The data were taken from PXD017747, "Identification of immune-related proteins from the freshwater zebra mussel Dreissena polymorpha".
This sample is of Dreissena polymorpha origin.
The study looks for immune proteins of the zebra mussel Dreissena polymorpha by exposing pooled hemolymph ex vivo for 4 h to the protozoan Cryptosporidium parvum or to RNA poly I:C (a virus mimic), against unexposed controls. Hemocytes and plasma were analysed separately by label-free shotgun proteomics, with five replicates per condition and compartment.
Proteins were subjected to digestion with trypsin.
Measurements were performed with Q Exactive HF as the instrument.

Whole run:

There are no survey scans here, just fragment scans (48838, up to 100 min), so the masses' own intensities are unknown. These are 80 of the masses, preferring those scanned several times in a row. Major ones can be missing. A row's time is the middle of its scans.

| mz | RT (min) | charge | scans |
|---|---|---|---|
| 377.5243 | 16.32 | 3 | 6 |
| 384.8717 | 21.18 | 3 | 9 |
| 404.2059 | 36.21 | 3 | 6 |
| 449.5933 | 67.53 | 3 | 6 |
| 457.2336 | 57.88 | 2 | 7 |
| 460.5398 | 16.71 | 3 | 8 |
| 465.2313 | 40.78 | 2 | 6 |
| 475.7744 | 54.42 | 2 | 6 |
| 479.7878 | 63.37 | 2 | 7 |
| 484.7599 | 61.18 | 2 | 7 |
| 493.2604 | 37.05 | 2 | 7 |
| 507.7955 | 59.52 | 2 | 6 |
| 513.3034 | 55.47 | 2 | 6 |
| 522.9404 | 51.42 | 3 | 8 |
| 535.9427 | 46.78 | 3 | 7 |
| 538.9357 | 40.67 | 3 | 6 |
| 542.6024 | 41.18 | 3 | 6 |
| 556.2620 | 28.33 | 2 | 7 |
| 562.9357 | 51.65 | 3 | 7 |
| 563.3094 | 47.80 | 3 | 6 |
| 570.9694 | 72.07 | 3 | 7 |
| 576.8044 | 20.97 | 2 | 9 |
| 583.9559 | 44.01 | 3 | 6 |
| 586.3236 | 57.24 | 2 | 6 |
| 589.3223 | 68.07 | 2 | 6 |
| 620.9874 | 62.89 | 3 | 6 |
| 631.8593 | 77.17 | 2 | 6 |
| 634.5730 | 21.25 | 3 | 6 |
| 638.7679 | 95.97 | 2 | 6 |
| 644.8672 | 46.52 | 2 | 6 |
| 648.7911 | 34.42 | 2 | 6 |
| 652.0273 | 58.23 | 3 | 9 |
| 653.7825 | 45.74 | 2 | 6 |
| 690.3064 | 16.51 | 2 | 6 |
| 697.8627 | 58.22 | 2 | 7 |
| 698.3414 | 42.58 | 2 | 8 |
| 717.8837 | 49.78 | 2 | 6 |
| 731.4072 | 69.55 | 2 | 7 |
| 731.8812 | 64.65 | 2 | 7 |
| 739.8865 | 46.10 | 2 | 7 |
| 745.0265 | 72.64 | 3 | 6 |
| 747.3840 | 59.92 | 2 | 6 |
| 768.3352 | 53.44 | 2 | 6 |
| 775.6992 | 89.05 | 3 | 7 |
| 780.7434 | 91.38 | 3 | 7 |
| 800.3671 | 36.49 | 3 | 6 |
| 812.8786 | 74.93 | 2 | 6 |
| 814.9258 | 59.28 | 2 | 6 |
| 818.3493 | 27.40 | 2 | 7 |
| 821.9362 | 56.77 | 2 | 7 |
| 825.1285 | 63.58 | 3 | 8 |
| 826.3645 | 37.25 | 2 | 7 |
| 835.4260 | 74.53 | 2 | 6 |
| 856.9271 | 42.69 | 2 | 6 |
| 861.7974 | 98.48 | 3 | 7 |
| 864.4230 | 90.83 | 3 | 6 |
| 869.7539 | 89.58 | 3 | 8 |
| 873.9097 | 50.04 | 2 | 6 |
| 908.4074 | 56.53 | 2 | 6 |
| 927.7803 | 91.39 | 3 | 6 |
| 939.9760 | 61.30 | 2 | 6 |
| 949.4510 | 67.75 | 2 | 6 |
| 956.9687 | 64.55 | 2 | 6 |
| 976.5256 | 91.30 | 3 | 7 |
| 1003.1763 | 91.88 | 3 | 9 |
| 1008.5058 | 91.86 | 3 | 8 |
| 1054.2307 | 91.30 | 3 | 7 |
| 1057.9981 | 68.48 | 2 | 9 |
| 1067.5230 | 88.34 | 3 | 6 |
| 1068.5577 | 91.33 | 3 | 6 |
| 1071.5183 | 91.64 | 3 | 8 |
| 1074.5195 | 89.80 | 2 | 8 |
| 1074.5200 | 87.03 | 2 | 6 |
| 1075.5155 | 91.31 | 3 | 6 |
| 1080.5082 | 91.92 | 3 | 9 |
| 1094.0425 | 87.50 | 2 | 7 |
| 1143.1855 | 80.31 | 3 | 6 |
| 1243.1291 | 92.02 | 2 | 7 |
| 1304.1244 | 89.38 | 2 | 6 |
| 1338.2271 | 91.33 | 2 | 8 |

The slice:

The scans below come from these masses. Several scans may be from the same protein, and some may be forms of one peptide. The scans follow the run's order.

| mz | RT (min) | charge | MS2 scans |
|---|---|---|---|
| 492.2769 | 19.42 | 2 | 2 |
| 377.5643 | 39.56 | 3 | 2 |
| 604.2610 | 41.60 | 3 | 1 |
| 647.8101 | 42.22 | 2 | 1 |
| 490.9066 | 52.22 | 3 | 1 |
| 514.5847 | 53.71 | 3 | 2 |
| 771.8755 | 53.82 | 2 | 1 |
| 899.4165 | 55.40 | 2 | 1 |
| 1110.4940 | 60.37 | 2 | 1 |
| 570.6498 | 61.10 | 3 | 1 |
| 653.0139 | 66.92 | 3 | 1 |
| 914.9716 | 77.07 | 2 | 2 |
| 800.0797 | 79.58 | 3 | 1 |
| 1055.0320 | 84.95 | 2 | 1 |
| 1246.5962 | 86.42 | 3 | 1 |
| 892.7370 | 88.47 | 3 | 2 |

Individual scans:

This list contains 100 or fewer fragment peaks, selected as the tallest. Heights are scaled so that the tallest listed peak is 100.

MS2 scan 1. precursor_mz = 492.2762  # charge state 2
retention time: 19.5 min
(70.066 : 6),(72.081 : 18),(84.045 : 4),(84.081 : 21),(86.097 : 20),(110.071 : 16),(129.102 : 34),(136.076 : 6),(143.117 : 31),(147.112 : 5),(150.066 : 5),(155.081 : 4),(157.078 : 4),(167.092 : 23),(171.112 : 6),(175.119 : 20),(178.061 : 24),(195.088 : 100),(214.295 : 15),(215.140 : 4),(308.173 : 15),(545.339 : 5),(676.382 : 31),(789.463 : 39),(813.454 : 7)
Best candidate: GHIMELKR
Posterior probability: 0.98
Lower-ranked matches: none in contention
Protein: Sushi, von Willebrand factor type A, EGF and pentraxin domain-containing protein 1 (DPMN_082738, A0A9D3Y9T2)
Peak assignments: 84.05 imm(E-18) | 84.08 imm(K-17) | 86.10 imm(L/I) | 110.07 imm(H) | 167.09 a2 | 175.12 y1 | 195.09 b2 | 308.17 b3 | 545.34 y4 | 676.38 y5 | 789.46 y6

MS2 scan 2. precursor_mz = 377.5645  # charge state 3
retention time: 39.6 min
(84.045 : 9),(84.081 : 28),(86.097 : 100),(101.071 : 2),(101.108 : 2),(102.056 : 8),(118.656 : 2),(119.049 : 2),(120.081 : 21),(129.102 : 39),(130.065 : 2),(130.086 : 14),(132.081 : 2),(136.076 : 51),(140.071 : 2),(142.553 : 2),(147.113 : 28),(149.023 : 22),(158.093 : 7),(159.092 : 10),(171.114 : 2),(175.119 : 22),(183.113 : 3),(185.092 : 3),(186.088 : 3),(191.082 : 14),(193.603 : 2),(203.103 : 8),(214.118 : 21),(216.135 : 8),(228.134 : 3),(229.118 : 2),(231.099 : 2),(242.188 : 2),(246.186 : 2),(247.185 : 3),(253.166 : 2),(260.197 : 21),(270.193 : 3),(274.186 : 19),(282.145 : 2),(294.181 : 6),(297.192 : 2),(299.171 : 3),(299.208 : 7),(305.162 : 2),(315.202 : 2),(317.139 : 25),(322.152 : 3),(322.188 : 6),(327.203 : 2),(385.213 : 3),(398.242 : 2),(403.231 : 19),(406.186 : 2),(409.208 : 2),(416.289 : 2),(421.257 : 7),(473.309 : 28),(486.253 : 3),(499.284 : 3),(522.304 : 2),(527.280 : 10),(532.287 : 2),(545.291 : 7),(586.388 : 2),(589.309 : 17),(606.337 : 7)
Best candidate: SKVETLGGVLK
Posterior probability: 0.99
Lower-ranked matches: none in contention
Protein: Sushi, von Willebrand factor type A, EGF and pentraxin domain-containing protein 1 (DPMN_082738, A0A9D3Y9T2)
Peak assignments: 84.05 imm(E-18) | 84.08 imm(K-17) | 86.10 imm(L/I) | 101.11 imm(K) | 102.06 imm(E) | 129.10 y1-18 | 130.09 y1-17 | 147.11 y1 | 214.12 internal GGV | 216.14 b2 | 228.13 internal LGG | 242.19 y2-18 | 260.20 y2 | 297.19 b3-18 | 315.20 b3 | 327.20 internal LGGV | 416.29 y4 | 473.31 y5 | 527.28 b5-18 | 545.29 b5 | 586.39 y6

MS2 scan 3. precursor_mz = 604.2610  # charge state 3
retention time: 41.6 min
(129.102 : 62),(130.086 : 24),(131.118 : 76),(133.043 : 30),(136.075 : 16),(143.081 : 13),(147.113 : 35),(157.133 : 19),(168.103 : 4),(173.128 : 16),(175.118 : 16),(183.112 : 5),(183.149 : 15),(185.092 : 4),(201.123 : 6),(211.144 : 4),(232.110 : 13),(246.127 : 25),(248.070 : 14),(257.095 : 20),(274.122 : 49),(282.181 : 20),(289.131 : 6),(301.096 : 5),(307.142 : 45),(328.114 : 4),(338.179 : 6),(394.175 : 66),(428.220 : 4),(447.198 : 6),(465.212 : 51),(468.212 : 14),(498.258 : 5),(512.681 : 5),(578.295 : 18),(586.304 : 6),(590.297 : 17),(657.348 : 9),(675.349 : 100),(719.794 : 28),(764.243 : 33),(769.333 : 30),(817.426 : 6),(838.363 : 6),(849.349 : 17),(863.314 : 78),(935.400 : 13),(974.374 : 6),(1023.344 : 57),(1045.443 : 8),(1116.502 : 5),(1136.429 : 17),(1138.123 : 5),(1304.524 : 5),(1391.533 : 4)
Best candidate: LC[Carbamidomethyl]VGRDC[Carbamidomethyl]C[Carbamidomethyl]DPLASC[Carbamidomethyl]K
Posterior probability: 0.99
Lower-ranked matches: none in contention
Protein: Sushi, von Willebrand factor type A, EGF and pentraxin domain-containing protein 1 (DPMN_082738, A0A9D3Y9T2)
Peak assignments: 129.10 y1-18 | 130.09 y1-17 | 133.04 imm(C(cam)) | 147.11 y1 | 183.15 internal PL-28 | 211.14 internal PL | 246.13 a2 | 248.07 internal SC[Carbamidomethyl] | 274.12 b2 | 282.18 internal PLA | 289.13 y2-18 | 307.14 y2 | 338.18 y6^2 | 394.18 y3 | 447.20 y4-18 | 465.21 y4 | 578.30 y5 | 675.35 y6 | 719.79 y12^2 | 769.33 y13^2 | 849.35 y14^2 | 1136.43 b9

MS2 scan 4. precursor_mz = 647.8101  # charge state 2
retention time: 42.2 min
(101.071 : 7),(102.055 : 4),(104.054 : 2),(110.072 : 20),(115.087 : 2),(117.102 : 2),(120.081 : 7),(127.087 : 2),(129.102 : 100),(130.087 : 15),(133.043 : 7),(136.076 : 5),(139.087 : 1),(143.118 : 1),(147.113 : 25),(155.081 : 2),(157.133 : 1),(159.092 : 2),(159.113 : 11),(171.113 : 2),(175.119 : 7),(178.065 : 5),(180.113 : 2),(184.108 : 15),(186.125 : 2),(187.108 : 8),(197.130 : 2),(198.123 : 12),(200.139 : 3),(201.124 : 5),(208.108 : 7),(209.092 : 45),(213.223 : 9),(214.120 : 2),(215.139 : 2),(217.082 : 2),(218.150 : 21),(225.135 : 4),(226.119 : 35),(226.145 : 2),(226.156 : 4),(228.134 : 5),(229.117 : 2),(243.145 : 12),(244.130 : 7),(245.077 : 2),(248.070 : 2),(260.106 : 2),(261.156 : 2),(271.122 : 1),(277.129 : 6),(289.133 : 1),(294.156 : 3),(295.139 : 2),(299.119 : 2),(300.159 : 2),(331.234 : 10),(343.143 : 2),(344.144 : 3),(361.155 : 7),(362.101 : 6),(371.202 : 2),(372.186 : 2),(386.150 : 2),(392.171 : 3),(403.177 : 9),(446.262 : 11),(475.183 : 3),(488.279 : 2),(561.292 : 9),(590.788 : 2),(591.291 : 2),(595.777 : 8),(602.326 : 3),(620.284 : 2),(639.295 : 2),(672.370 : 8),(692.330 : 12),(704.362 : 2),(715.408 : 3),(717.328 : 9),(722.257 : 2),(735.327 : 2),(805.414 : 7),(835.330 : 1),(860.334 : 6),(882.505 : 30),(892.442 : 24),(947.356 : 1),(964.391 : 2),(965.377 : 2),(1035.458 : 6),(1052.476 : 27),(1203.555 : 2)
Best candidate: NKC[Carbamidomethyl]SLMDDLAK
Posterior probability: 0.99
Lower-ranked matches: none in contention
Protein: Sushi, von Willebrand factor type A, EGF and pentraxin domain-containing protein 1 (DPMN_082738, A0A9D3Y9T2)
Peak assignments: 104.05 imm(M) | 129.10 y1-18 | 130.09 y1-17 | 133.04 imm(C(cam)) | 147.11 y1 | 200.14 y2-18 | 201.12 y2-17 | 218.15 y2 | 225.14 b2-18 | 226.12 b2-17 | 243.15 b2 | 331.23 y3 | 343.14 internal C[Carbamidomethyl]SL-18 | 344.14 internal DDL | 361.16 internal C[Carbamidomethyl]SL | 362.10 internal MDD | 386.15 b3-17 | 403.18 b3 | 446.26 y4 | 475.18 internal LMDD | 561.29 y5 | 590.79 y10^2 | 591.29 y10^2+i | 639.30 p-17^2 | 692.33 y6 | 805.41 y7 | 892.44 y8 | 947.36 b8-17 | 964.39 b8 | 1035.46 y9-17 | 1052.48 y9

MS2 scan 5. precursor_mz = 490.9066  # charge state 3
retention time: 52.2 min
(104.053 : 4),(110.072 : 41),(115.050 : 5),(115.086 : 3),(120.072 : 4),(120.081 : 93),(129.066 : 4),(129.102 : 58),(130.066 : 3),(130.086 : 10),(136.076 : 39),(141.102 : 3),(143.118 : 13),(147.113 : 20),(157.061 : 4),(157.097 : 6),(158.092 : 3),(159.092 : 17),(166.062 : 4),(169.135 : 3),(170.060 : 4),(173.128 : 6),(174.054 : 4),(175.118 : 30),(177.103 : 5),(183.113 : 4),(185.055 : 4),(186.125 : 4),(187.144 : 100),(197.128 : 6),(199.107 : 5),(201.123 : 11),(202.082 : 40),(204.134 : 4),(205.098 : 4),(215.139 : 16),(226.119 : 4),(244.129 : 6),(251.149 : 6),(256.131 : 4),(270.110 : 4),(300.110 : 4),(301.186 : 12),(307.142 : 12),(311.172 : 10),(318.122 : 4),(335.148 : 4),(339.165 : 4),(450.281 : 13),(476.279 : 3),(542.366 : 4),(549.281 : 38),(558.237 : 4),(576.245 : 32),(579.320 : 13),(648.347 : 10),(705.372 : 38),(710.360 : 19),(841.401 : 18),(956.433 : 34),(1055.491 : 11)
Best candidate: TLSNVDMMEFKR
Posterior probability: 0.99
Lower-ranked matches: none in contention
Protein: glucuronosyl-galactosyl-proteoglycan 4-alpha-N-acetylglucosaminyltransferase (DPMN_109027, A0A9D4KA07)
Peak assignments: 104.05 imm(M) | 120.08 imm(F) | 158.09 y1-17 | 173.13 internal LS-28 | 175.12 y1 | 183.11 internal LS-18 | 187.14 a2 | 197.13 b2-18 | 201.12 internal LS | 202.08 internal SN | 215.14 b2 | 450.28 y3 | 579.32 y4 | 710.36 y5 | 841.40 y6 | 956.43 y7 | 1055.49 y8

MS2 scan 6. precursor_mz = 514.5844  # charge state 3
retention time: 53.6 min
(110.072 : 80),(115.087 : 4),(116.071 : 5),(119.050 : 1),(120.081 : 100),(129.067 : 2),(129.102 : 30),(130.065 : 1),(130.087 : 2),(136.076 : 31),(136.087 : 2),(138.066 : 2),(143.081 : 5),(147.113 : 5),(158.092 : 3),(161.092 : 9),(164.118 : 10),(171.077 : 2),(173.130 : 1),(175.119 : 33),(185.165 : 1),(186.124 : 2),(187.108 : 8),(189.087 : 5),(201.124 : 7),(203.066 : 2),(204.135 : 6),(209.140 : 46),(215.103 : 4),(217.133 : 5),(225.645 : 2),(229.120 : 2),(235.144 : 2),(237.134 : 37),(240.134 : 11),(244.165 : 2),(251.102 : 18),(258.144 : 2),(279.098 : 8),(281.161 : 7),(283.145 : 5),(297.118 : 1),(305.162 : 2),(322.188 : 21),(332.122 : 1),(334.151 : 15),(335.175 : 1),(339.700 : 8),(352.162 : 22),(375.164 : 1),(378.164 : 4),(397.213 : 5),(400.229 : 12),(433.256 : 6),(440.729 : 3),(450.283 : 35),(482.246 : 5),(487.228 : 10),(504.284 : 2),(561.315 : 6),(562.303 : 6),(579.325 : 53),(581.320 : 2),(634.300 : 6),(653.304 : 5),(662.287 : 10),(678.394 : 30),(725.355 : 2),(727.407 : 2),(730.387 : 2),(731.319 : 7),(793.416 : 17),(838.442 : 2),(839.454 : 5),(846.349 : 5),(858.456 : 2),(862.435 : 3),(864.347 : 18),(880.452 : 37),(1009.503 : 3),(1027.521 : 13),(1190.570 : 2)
Best candidate: HVDYFSDVEKFR
Posterior probability: 0.99
Lower-ranked matches: none in contention
Protein: Sushi, von Willebrand factor type A, EGF and pentraxin domain-containing protein 1 (DPMN_082738, A0A9D3Y9T2)
Peak assignments: 110.07 imm(H) | 120.08 imm(F) | 136.08 imm(Y) | 158.09 y1-17 | 175.12 y1 | 187.11 internal VD-28 | 201.12 internal VE-28 | 203.07 internal SD | 209.14 a2 | 215.10 internal VD | 217.13 y3-17^2 | 225.65 y3^2 | 229.12 internal VE | 237.13 b2 | 240.13 internal EK-18 | 251.10 internal DY-28 | 258.14 internal EK | 279.10 internal DY | 281.16 y4-18^2 | 305.16 y2-17 | 322.19 y2 | 334.15 b3-18 | 339.70 y5^2 | 352.16 b3 | 375.16 b6^2 | 378.16 internal VDY | 397.21 y6^2 | 433.26 y3-17 | 440.73 y7^2 | 450.28 y3 | 504.28 internal VEKF | 561.32 y4-18 | 562.30 y4-17 | 579.33 y4 | 634.30 a5 | 653.30 y10^2 | 662.29 b5 | 678.39 y5 | 731.32 b6-18 | 793.42 y6 | 846.35 b7-18 | 862.44 y7-18 | 864.35 b7 | 880.45 y7 | 1009.50 y8-18 | 1027.52 y8

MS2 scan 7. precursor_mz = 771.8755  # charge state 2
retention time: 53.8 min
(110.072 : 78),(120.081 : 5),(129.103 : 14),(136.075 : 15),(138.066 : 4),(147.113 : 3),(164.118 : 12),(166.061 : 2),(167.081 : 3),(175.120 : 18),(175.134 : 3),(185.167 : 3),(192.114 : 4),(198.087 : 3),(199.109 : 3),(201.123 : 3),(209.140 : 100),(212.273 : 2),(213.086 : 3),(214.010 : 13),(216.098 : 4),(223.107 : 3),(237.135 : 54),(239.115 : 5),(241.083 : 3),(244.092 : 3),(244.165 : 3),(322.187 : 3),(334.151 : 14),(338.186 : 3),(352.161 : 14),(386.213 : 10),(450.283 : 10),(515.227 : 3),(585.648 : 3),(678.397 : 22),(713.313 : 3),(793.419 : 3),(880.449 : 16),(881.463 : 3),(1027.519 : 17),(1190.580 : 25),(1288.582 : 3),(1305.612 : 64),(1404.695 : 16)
Best candidate: HVDYFSDVEKFR selected as M+1
Posterior probability: 0.99
Lower-ranked matches: none in contention
Protein: Sushi, von Willebrand factor type A, EGF and pentraxin domain-containing protein 1 (DPMN_082738, A0A9D3Y9T2)
Peak assignments: 110.07 imm(H) | 120.08 imm(F) | 136.08 imm(Y) | 175.12 y1 | 209.14 a2 | 237.14 b2 | 322.19 y2 | 334.15 b3-18 | 352.16 b3 | 450.28 y3 | 515.23 b4 | 678.40 y5 | 793.42 y6 | 880.45 y7 | 1027.52 y8 | 1190.58 y9 | 1288.58 y10-17 | 1305.61 y10 | 1404.70 y11

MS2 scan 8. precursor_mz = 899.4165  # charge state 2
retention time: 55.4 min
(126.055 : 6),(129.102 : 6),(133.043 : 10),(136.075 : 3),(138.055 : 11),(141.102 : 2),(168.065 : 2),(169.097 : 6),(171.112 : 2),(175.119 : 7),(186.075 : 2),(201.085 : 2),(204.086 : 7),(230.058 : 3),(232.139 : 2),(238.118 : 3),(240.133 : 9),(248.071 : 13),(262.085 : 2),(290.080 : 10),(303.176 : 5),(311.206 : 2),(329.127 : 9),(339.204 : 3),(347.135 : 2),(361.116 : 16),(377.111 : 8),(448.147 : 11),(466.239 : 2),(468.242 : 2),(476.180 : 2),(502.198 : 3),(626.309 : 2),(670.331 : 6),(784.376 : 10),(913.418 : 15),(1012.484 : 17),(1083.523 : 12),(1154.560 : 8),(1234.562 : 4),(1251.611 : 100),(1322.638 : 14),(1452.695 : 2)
Best candidate: VSC[Carbamidomethyl]EAPAAVENGFYAGR
Posterior probability: 0.99
Lower-ranked matches: none in contention
Protein: a variant or close relative of Sushi, von Willebrand factor type A, EGF and pentraxin domain-containing protein 1 (DPMN_082738, A0A9D3Y9T2)
Peak assignments: 133.04 imm(C(cam)) | 136.08 imm(Y) | 169.10 b2-18 | 171.11 internal AV | 175.12 y1 | 201.09 internal EA | 230.06 internal SC[Carbamidomethyl]-18 | 232.14 y2 | 240.13 internal APA | 248.07 internal SC[Carbamidomethyl] | 262.09 internal C[Carbamidomethyl]E-28 | 290.08 internal C[Carbamidomethyl]E | 303.18 y3 | 329.13 b3-18 | 339.20 internal PAAV | 347.14 b3 | 361.12 internal C[Carbamidomethyl]EA | 377.11 internal SC[Carbamidomethyl]E | 448.15 internal SC[Carbamidomethyl]EA | 466.24 y4 | 468.24 internal PAAVE | 476.18 b4 | 626.31 y12^2 | 670.33 y6 | 784.38 y7 | 913.42 y8 | 1012.48 y9 | 1083.52 y10 | 1154.56 y11 | 1251.61 y12 | 1322.64 y13

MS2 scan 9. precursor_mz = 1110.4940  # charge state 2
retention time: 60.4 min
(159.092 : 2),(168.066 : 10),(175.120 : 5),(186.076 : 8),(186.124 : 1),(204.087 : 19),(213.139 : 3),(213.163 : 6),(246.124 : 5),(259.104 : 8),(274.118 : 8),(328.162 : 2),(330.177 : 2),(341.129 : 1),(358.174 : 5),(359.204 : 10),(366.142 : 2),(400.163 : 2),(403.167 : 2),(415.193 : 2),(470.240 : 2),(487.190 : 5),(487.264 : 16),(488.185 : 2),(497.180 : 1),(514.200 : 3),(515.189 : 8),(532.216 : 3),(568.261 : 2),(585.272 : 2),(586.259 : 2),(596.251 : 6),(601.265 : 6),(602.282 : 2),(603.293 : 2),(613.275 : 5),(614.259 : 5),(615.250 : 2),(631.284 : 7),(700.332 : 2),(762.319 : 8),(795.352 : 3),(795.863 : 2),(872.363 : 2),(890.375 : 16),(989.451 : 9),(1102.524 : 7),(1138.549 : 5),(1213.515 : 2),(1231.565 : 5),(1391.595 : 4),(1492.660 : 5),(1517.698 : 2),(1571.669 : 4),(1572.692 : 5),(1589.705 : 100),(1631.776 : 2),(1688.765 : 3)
Best candidate: SWSGNVPTC[Carbamidomethyl]ELVQC[Carbamidomethyl]DQPSR
Posterior probability: 0.99
Lower-ranked matches: none in contention
Protein: a variant or close relative of Sushi, von Willebrand factor type A, EGF and pentraxin domain-containing protein 1 (DPMN_082738, A0A9D3Y9T2)
Peak assignments: 159.09 imm(W) | 175.12 y1 | 246.12 a2 | 259.10 internal SGN | 274.12 b2 | 358.17 internal SGNV | 359.20 y3 | 400.16 b4-18 | 403.17 internal C[Carbamidomethyl]EL | 470.24 y4-17 | 487.26 y4 | 488.19 internal PTC[Carbamidomethyl]E | 514.20 b5-18 | 515.19 b5-17 | 532.22 b5 | 585.27 y5-17 | 601.27 internal PTC[Carbamidomethyl]EL | 602.28 y5 | 603.29 a6 | 613.28 b6-18 | 614.26 b6-17 | 631.28 b6 | 700.33 internal PTC[Carbamidomethyl]ELV | 762.32 y6 | 795.35 y13^2 | 872.36 y7-18 | 890.38 y7 | 989.45 y8 | 1102.52 y9 | 1213.52 b11-18 | 1231.57 b11 | 1391.60 y11 | 1492.66 y12 | 1571.67 y13-18 | 1572.69 y13-17 | 1589.71 y13 | 1688.77 y14

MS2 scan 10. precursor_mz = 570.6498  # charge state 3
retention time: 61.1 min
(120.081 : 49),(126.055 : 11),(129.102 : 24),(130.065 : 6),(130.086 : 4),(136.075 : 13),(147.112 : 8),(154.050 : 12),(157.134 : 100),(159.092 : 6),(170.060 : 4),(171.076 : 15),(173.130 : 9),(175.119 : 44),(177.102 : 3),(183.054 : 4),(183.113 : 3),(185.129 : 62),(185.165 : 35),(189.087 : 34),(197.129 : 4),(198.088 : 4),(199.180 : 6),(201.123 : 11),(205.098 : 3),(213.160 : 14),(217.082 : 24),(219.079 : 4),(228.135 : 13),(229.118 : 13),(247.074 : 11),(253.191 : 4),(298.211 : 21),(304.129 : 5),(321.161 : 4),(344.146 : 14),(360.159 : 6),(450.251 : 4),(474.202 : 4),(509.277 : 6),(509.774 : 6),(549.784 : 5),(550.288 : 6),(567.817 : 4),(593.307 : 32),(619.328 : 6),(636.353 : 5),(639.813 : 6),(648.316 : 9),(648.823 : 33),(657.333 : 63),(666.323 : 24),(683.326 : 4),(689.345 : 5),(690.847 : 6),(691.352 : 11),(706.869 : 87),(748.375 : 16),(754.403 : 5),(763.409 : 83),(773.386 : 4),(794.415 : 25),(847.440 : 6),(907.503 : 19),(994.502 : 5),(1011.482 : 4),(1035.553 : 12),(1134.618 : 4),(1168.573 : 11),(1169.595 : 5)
Best candidate: AIIVQSSFVETGFRR
Posterior probability: 0.99
Lower-ranked matches: none in contention
Protein: glucuronosyl-galactosyl-proteoglycan 4-alpha-N-acetylglucosaminyltransferase (DPMN_109027, A0A9D4KA07)
Peak assignments: 120.08 imm(F) | 157.13 a2 | 175.12 y1 | 177.10 internal GF-28 | 185.13 b2 | 185.17 internal IV-28 | 201.12 internal VE-28 | 205.10 internal GF | 213.16 internal IV | 228.14 internal VQ | 229.12 internal VE | 298.21 b3 | 509.28 y13^3 | 549.78 y9^2 | 550.29 y9^2+i | 593.31 y10^2 | 619.33 y5-17 | 636.35 y5 | 648.32 y11-18^2 | 648.82 y11-17^2 | 657.33 y11^2 | 706.87 y12^2 | 748.38 y6-17 | 754.40 y13-18^2 | 763.41 y13^2 | 847.44 y7-17 | 994.50 y8-17 | 1168.57 y10-17

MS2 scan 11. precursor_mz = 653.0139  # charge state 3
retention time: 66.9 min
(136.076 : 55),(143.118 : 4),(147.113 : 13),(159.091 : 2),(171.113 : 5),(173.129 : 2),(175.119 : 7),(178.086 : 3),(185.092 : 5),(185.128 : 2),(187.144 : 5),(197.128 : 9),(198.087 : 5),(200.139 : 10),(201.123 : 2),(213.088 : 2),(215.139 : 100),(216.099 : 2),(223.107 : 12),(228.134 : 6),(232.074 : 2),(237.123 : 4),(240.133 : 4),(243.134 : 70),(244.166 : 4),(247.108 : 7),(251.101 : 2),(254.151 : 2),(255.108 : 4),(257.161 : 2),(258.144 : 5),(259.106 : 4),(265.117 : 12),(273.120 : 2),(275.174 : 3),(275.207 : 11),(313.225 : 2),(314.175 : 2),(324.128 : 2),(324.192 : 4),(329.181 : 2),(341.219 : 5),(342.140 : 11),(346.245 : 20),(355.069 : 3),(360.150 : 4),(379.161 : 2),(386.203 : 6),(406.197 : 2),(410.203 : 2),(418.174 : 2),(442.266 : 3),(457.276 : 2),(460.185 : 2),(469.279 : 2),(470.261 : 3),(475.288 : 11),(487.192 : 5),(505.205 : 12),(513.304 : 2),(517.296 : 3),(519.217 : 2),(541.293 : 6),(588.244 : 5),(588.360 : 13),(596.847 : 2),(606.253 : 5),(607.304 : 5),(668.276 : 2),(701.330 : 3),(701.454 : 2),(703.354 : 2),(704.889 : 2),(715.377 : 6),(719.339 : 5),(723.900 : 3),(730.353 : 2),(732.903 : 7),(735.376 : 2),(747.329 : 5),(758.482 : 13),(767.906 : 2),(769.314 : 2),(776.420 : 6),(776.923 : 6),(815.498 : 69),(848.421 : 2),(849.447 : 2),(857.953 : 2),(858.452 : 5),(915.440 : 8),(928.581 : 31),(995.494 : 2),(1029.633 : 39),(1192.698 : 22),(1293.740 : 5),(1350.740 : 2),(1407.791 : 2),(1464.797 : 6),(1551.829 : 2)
Best candidate: IEYSGGGTYTLGGLLEAKK
Posterior probability: 0.99
Lower-ranked matches: none in contention
Protein: Sushi, von Willebrand factor type A, EGF and pentraxin domain-containing protein 1 (DPMN_082738, A0A9D3Y9T2)
Peak assignments: 136.08 imm(Y) | 143.12 internal LG-28 | 147.11 y1 | 171.11 internal LG | 198.09 internal GGT-18 | 200.14 internal AK | 215.14 a2 | 216.10 internal GGT | 223.11 internal YS-28 | 228.13 internal LGG | 237.12 internal TY-28 | 243.13 b2 | 247.11 internal TY-18 | 251.10 internal YS | 265.12 internal TY | 273.12 internal GGGT | 275.21 y2 | 329.18 internal EAK | 341.22 internal LGGL | 346.25 y3 | 379.16 internal GGTY | 406.20 b3 | 442.27 internal LEAK | 457.28 y4-18 | 475.29 y4 | 596.85 y11^2 | 701.45 y6 | 723.90 y15-18^2 | 732.90 y15^2 | 747.33 b8-18 | 758.48 y7 | 767.91 y16-17^2 | 776.42 y16^2 | 776.92 y16^2+i | 815.50 y8 | 849.45 y17-17^2 | 857.95 y17^2 | 928.58 y9 | 1029.63 y10 | 1192.70 y11 | 1293.74 y12 | 1407.79 y14 | 1464.80 y15 | 1551.83 y16

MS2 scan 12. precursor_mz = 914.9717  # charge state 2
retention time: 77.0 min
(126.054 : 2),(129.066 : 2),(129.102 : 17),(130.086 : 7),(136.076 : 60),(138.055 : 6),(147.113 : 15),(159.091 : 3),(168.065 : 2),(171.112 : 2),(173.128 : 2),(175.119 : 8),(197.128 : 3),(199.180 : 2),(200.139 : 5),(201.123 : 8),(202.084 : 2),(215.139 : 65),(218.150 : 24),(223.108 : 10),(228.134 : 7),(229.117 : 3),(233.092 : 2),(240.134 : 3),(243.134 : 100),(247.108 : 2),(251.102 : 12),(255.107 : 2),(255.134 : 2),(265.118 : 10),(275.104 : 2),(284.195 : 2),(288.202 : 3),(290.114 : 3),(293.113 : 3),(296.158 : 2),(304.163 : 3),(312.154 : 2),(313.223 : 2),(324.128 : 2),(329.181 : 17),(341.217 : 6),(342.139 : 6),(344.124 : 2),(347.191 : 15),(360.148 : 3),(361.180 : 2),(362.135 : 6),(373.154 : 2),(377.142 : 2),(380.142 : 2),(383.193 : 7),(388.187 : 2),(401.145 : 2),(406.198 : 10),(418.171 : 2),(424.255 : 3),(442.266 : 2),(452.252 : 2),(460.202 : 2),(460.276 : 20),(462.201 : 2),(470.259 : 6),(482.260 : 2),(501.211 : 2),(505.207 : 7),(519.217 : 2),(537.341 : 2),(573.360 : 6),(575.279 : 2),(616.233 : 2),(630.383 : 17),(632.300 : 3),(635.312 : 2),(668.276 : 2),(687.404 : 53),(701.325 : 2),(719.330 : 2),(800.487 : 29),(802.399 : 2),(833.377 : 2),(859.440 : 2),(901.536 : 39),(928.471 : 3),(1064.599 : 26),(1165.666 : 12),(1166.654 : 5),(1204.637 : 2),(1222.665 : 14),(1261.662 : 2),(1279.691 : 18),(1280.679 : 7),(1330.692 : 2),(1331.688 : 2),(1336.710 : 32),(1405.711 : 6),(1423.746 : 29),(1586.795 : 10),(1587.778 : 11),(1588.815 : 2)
Compared with scan 11, this peptide measures about 128.09 Da lighter. The peaks in common include that scan's b2, b3 and y1. Moved by the same mass: scan 11's y3 to 218.15 (y2 here), y4 to 347.19 (y3 here), y6 to 573.36 (y5 here), y7 to 630.38 (y6 here), y8 to 687.40 (y7 here).
Best candidate: IEYSGGGTYTLGGLLEAK
Posterior probability: 0.99
Lower-ranked matches: none in contention
Protein: Sushi, von Willebrand factor type A, EGF and pentraxin domain-containing protein 1 (DPMN_082738, A0A9D3Y9T2)
Peak assignments: 129.10 y1-18 | 130.09 y1-17 | 136.08 imm(Y) | 147.11 y1 | 171.11 internal LG | 200.14 y2-18 | 201.12 y2-17 | 202.08 internal SGG | 215.14 a2 | 218.15 y2 | 223.11 internal YS-28 | 228.13 internal LGG | 233.09 internal YS-18 | 243.13 b2 | 247.11 internal TY-18 | 251.10 internal YS | 265.12 internal TY | 275.10 internal EY-18 | 284.20 internal GLL | 293.11 internal EY | 329.18 y3-18 | 341.22 internal LGGL | 347.19 y3 | 388.19 b3-18 | 406.20 b3 | 442.27 y4-18 | 460.28 y4 | 573.36 y5 | 630.38 y6 | 687.40 y7 | 800.49 y8 | 901.54 y9 | 1064.60 y10 | 1222.67 y12 | 1279.69 y13 | 1336.71 y14 | 1423.75 y15 | 1586.80 y16

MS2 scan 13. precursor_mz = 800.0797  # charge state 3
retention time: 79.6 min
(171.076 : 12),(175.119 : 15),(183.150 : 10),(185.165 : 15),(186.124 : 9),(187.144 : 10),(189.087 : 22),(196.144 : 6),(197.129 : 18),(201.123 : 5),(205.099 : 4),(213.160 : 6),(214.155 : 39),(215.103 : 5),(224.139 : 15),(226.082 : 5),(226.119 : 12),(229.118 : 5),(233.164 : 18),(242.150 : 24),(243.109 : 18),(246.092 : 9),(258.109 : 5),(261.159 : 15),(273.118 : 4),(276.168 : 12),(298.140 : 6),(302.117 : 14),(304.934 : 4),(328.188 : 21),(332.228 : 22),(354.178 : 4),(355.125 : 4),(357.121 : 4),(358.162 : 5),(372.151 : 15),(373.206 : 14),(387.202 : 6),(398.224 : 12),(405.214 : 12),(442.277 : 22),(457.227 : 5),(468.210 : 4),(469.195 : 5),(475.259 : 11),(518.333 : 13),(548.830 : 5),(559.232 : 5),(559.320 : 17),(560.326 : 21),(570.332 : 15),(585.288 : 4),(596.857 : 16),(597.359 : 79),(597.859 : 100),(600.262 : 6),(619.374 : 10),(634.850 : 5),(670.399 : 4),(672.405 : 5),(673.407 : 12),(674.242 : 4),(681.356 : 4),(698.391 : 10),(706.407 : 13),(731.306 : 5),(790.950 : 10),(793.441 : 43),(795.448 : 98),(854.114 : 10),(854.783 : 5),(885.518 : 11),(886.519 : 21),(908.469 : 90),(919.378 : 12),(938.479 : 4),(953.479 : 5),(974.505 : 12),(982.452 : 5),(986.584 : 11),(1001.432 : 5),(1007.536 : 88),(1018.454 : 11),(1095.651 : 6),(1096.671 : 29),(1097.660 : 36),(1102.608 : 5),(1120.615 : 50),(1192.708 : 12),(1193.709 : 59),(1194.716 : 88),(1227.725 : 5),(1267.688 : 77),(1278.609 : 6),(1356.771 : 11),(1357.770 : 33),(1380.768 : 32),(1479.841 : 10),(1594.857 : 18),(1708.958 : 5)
Best candidate: STMNQEIDVIFLVDSSTSVGKK
Posterior probability: 0.99
Lower-ranked matches: none in contention
Protein: Sushi, von Willebrand factor type A, EGF and pentraxin domain-containing protein 1 (DPMN_082738, A0A9D3Y9T2)
Peak assignments: 171.08 b2-18 | 189.09 b2 | 302.12 b3-18 | 328.19 internal IDV | 332.23 y3 | 358.16 internal EID | 372.15 internal NQE | 457.23 internal EIDV | 518.33 y5 | 619.37 y6 | 674.24 b6-17 | 706.41 y7 | 793.44 y8 | 908.47 y9 | 919.38 b8 | 974.51 y18-17^2 | 1001.43 b9-17 | 1007.54 y10 | 1018.45 b9 | 1102.61 y11-18 | 1120.62 y11 | 1267.69 y12 | 1278.61 b11 | 1380.77 y13 | 1479.84 y14 | 1594.86 y15
Likely co-fragmented peptide: QIYPPINVLPSLSR, charge 2, m/z 798.96; its peaks: 175.12 y1 | 242.15 b2 | 405.21 b3 | 559.32 y5 | 672.41 y6 | 885.52 y8 | 1095.65 y10 | 1192.71 y11

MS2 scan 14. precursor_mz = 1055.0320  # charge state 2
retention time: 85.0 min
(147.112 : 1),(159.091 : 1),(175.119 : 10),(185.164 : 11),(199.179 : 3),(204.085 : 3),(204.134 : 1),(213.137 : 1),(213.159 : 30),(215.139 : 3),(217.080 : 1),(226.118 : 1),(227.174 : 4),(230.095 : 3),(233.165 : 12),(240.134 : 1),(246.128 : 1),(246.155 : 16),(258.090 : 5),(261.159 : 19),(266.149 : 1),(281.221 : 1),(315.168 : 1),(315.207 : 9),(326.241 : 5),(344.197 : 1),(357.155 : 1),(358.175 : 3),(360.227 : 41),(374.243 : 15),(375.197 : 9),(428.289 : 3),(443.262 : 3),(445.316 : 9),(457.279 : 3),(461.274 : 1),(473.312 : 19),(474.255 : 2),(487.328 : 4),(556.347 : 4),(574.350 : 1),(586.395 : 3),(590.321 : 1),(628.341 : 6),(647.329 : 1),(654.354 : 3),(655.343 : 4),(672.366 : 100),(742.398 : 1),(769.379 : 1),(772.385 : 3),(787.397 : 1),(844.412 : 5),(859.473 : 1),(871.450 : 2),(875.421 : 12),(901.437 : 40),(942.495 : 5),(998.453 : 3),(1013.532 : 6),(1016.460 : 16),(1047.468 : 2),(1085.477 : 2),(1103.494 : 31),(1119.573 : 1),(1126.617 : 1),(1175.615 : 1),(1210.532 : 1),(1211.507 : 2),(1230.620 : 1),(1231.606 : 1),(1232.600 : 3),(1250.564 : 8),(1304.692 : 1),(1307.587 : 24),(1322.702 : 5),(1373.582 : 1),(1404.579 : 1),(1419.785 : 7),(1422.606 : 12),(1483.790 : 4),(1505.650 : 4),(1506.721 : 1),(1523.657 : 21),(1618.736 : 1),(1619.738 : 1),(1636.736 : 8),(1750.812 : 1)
Best candidate: VIFLLTDGFSN[Deamidated]GGDPTVEAR
Posterior probability: 0.99
Lower-ranked matches: none in contention
Protein: Sushi, von Willebrand factor type A, EGF and pentraxin domain-containing protein 1 (DPMN_082738, A0A9D3Y9T2)
Peak assignments: 175.12 y1 | 185.16 a2 | 199.18 internal LL-28 | 213.16 b2 | 215.14 internal LT | 217.08 internal TD | 227.17 internal LL | 233.17 internal IF-28 | 246.16 y2 | 261.16 internal IF | 358.18 y3-17 | 360.23 b3 | 374.24 internal IFL | 375.20 y3 | 445.32 a4 | 473.31 b4 | 487.33 internal IFLL | 586.40 b5 | 654.35 y6-18 | 655.34 y6-17 | 672.37 y6 | 769.38 y7-18 | 787.40 y7 | 844.41 y8 | 875.42 y17^2 | 901.44 y9 | 998.45 y10-18 | 1016.46 y10 | 1085.48 y11-18 | 1103.49 y11 | 1250.56 y12 | 1307.59 y13 | 1422.61 y14 | 1505.65 y15-18 | 1523.66 y15 | 1636.74 y16

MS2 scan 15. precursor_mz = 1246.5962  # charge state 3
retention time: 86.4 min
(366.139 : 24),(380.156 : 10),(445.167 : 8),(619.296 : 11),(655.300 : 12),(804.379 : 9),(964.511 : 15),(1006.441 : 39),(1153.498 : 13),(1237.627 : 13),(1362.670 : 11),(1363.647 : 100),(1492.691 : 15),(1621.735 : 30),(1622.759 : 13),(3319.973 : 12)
Best candidate: C[Carbamidomethyl]FHPLPIVSADVYTEVTWEEPLFSDNSGEELR selected as M+1
Posterior probability: 0.65
Lower-ranked matches: C[Carbamidomethyl]FHPLPLVSADVYTEVTWEEPLFSDN[Deamidated]SGQELR selected as M+1, probability 0.20; C[Carbamidomethyl]FHPLPLVSADVYTEVTWEEPLFSDNSGQ[Deamidated]ELR selected as M+1, probability 0.05
Protein: Sushi, von Willebrand factor type A, EGF and pentraxin domain-containing protein 1 (DPMN_082738, A0A9D3Y9T2), if the peptide is right
Peak assignments (top candidate): 445.17 b3 | 619.30 b11^2 | 655.30 b5 | 804.38 y7 | 964.51 b8 | 1006.44 y9 | 1153.50 y10 | 1237.63 b11 | 1363.65 y12 | 1492.69 y13 | 1621.74 y14

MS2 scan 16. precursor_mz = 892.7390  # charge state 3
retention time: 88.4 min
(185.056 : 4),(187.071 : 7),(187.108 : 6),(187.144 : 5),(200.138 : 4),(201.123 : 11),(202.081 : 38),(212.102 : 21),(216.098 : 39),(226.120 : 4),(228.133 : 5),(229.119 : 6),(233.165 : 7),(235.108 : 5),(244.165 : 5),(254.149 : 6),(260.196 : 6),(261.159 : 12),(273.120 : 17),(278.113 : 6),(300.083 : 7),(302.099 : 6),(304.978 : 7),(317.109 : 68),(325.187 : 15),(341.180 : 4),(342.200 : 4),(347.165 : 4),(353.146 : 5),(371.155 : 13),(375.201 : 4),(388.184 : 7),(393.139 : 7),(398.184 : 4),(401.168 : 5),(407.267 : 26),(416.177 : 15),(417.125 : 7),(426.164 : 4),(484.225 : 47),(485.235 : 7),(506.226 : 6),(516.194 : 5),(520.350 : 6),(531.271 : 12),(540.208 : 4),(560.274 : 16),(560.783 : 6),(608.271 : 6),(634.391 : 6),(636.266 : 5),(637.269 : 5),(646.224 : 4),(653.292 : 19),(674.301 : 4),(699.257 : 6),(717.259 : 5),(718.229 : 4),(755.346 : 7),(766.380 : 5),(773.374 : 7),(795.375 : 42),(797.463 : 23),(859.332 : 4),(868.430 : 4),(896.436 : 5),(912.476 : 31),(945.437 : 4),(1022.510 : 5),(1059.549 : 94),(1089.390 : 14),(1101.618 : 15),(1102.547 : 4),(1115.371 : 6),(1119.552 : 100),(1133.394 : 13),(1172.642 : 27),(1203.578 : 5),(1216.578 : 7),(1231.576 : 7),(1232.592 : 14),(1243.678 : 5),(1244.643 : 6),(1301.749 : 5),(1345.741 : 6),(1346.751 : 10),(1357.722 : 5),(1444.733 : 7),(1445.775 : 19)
Best candidate: SNDVDDADDGEVSNAIFDYNLFLK
Posterior probability: 0.99
Lower-ranked matches: none in contention
Protein: Sushi, von Willebrand factor type A, EGF and pentraxin domain-containing protein 1 (DPMN_082738, A0A9D3Y9T2)
Peak assignments: 185.06 b2-17 | 202.08 b2 | 260.20 y2 | 273.12 internal SNA | 300.08 b3-17 | 302.10 internal DDA | 317.11 b3 | 375.20 internal NLF | 388.18 a4 | 393.14 internal DYN | 401.17 internal VDDA | 407.27 y3 | 416.18 b4 | 417.13 internal DDAD | 426.16 internal FDY | 506.23 internal DYNL | 520.35 y4 | 540.21 internal FDYN | 634.39 y5 | 646.22 b6 | 699.26 b7-18 | 717.26 b7 | 797.46 y6 | 912.48 y7 | 1059.55 y8 | 1115.37 b11-18 | 1133.39 b11 | 1172.64 y9 | 1243.68 y10 | 1357.72 y11 | 1444.73 y12

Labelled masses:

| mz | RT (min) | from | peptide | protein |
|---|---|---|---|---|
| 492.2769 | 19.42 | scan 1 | GHIMELKR | Sushi, von Willebrand factor type A, EGF and pentraxin domain-containing protein 1 (A0A9D3Y9T2) |
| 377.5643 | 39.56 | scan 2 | SKVETLGGVLK | Sushi, von Willebrand factor type A, EGF and pentraxin domain-containing protein 1 (A0A9D3Y9T2) |
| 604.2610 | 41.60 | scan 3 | LC[Carbamidomethyl]VGRDC[Carbamidomethyl]C[Carbamidomethyl]DPLASC[Carbamidomethyl]K | Sushi, von Willebrand factor type A, EGF and pentraxin domain-containing protein 1 (A0A9D3Y9T2) |
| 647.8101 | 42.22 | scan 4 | NKC[Carbamidomethyl]SLMDDLAK | Sushi, von Willebrand factor type A, EGF and pentraxin domain-containing protein 1 (A0A9D3Y9T2) |
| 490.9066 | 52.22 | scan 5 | TLSNVDMMEFKR | glucuronosyl-galactosyl-proteoglycan 4-alpha-N-acetylglucosaminyltransferase (A0A9D4KA07) |
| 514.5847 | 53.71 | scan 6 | HVDYFSDVEKFR | Sushi, von Willebrand factor type A, EGF and pentraxin domain-containing protein 1 (A0A9D3Y9T2) |
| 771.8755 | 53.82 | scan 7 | HVDYFSDVEKFR selected as M+1 | Sushi, von Willebrand factor type A, EGF and pentraxin domain-containing protein 1 (A0A9D3Y9T2) |
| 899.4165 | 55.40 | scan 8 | VSC[Carbamidomethyl]EAPAAVENGFYAGR | a variant or close relative of Sushi, von Willebrand factor type A, EGF and pentraxin domain-containing protein 1 (A0A9D3Y9T2) |
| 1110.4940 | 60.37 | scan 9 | SWSGNVPTC[Carbamidomethyl]ELVQC[Carbamidomethyl]DQPSR | a variant or close relative of Sushi, von Willebrand factor type A, EGF and pentraxin domain-containing protein 1 (A0A9D3Y9T2) |
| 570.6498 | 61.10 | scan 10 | AIIVQSSFVETGFRR | glucuronosyl-galactosyl-proteoglycan 4-alpha-N-acetylglucosaminyltransferase (A0A9D4KA07) |
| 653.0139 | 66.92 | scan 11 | IEYSGGGTYTLGGLLEAKK | Sushi, von Willebrand factor type A, EGF and pentraxin domain-containing protein 1 (A0A9D3Y9T2) |
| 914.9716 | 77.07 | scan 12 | IEYSGGGTYTLGGLLEAK | Sushi, von Willebrand factor type A, EGF and pentraxin domain-containing protein 1 (A0A9D3Y9T2) |
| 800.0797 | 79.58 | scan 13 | STMNQEIDVIFLVDSSTSVGKK | Sushi, von Willebrand factor type A, EGF and pentraxin domain-containing protein 1 (A0A9D3Y9T2) |
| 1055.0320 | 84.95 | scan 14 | VIFLLTDGFSN[Deamidated]GGDPTVEAR | Sushi, von Willebrand factor type A, EGF and pentraxin domain-containing protein 1 (A0A9D3Y9T2) |
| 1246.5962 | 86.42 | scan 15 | C[Carbamidomethyl]FHPLPIVSADVYTEVTWEEPLFSDNSGEELR selected as M+1 (uncertain) | Sushi, von Willebrand factor type A, EGF and pentraxin domain-containing protein 1 (A0A9D3Y9T2), if the peptide is right |
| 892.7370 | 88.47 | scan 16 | SNDVDDADDGEVSNAIFDYNLFLK | Sushi, von Willebrand factor type A, EGF and pentraxin domain-containing protein 1 (A0A9D3Y9T2) |

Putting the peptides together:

- Scans 1, 2, 3, 4, 6, 7, 8, 9, 11, 12, 13, 14 and 16: 12 peptides of Sushi, von Willebrand factor type A, EGF and pentraxin domain-containing protein 1 (DPMN_082738, A0A9D3Y9T2) or of its close relatives. Scan 15 may belong here too.
- Scans 5 and 10: 2 peptides of glucuronosyl-galactosyl-proteoglycan 4-alpha-N-acetylglucosaminyltransferase (DPMN_109027, A0A9D4KA07). These scans cover residues 298-312 and 527-538 of its 944 residues.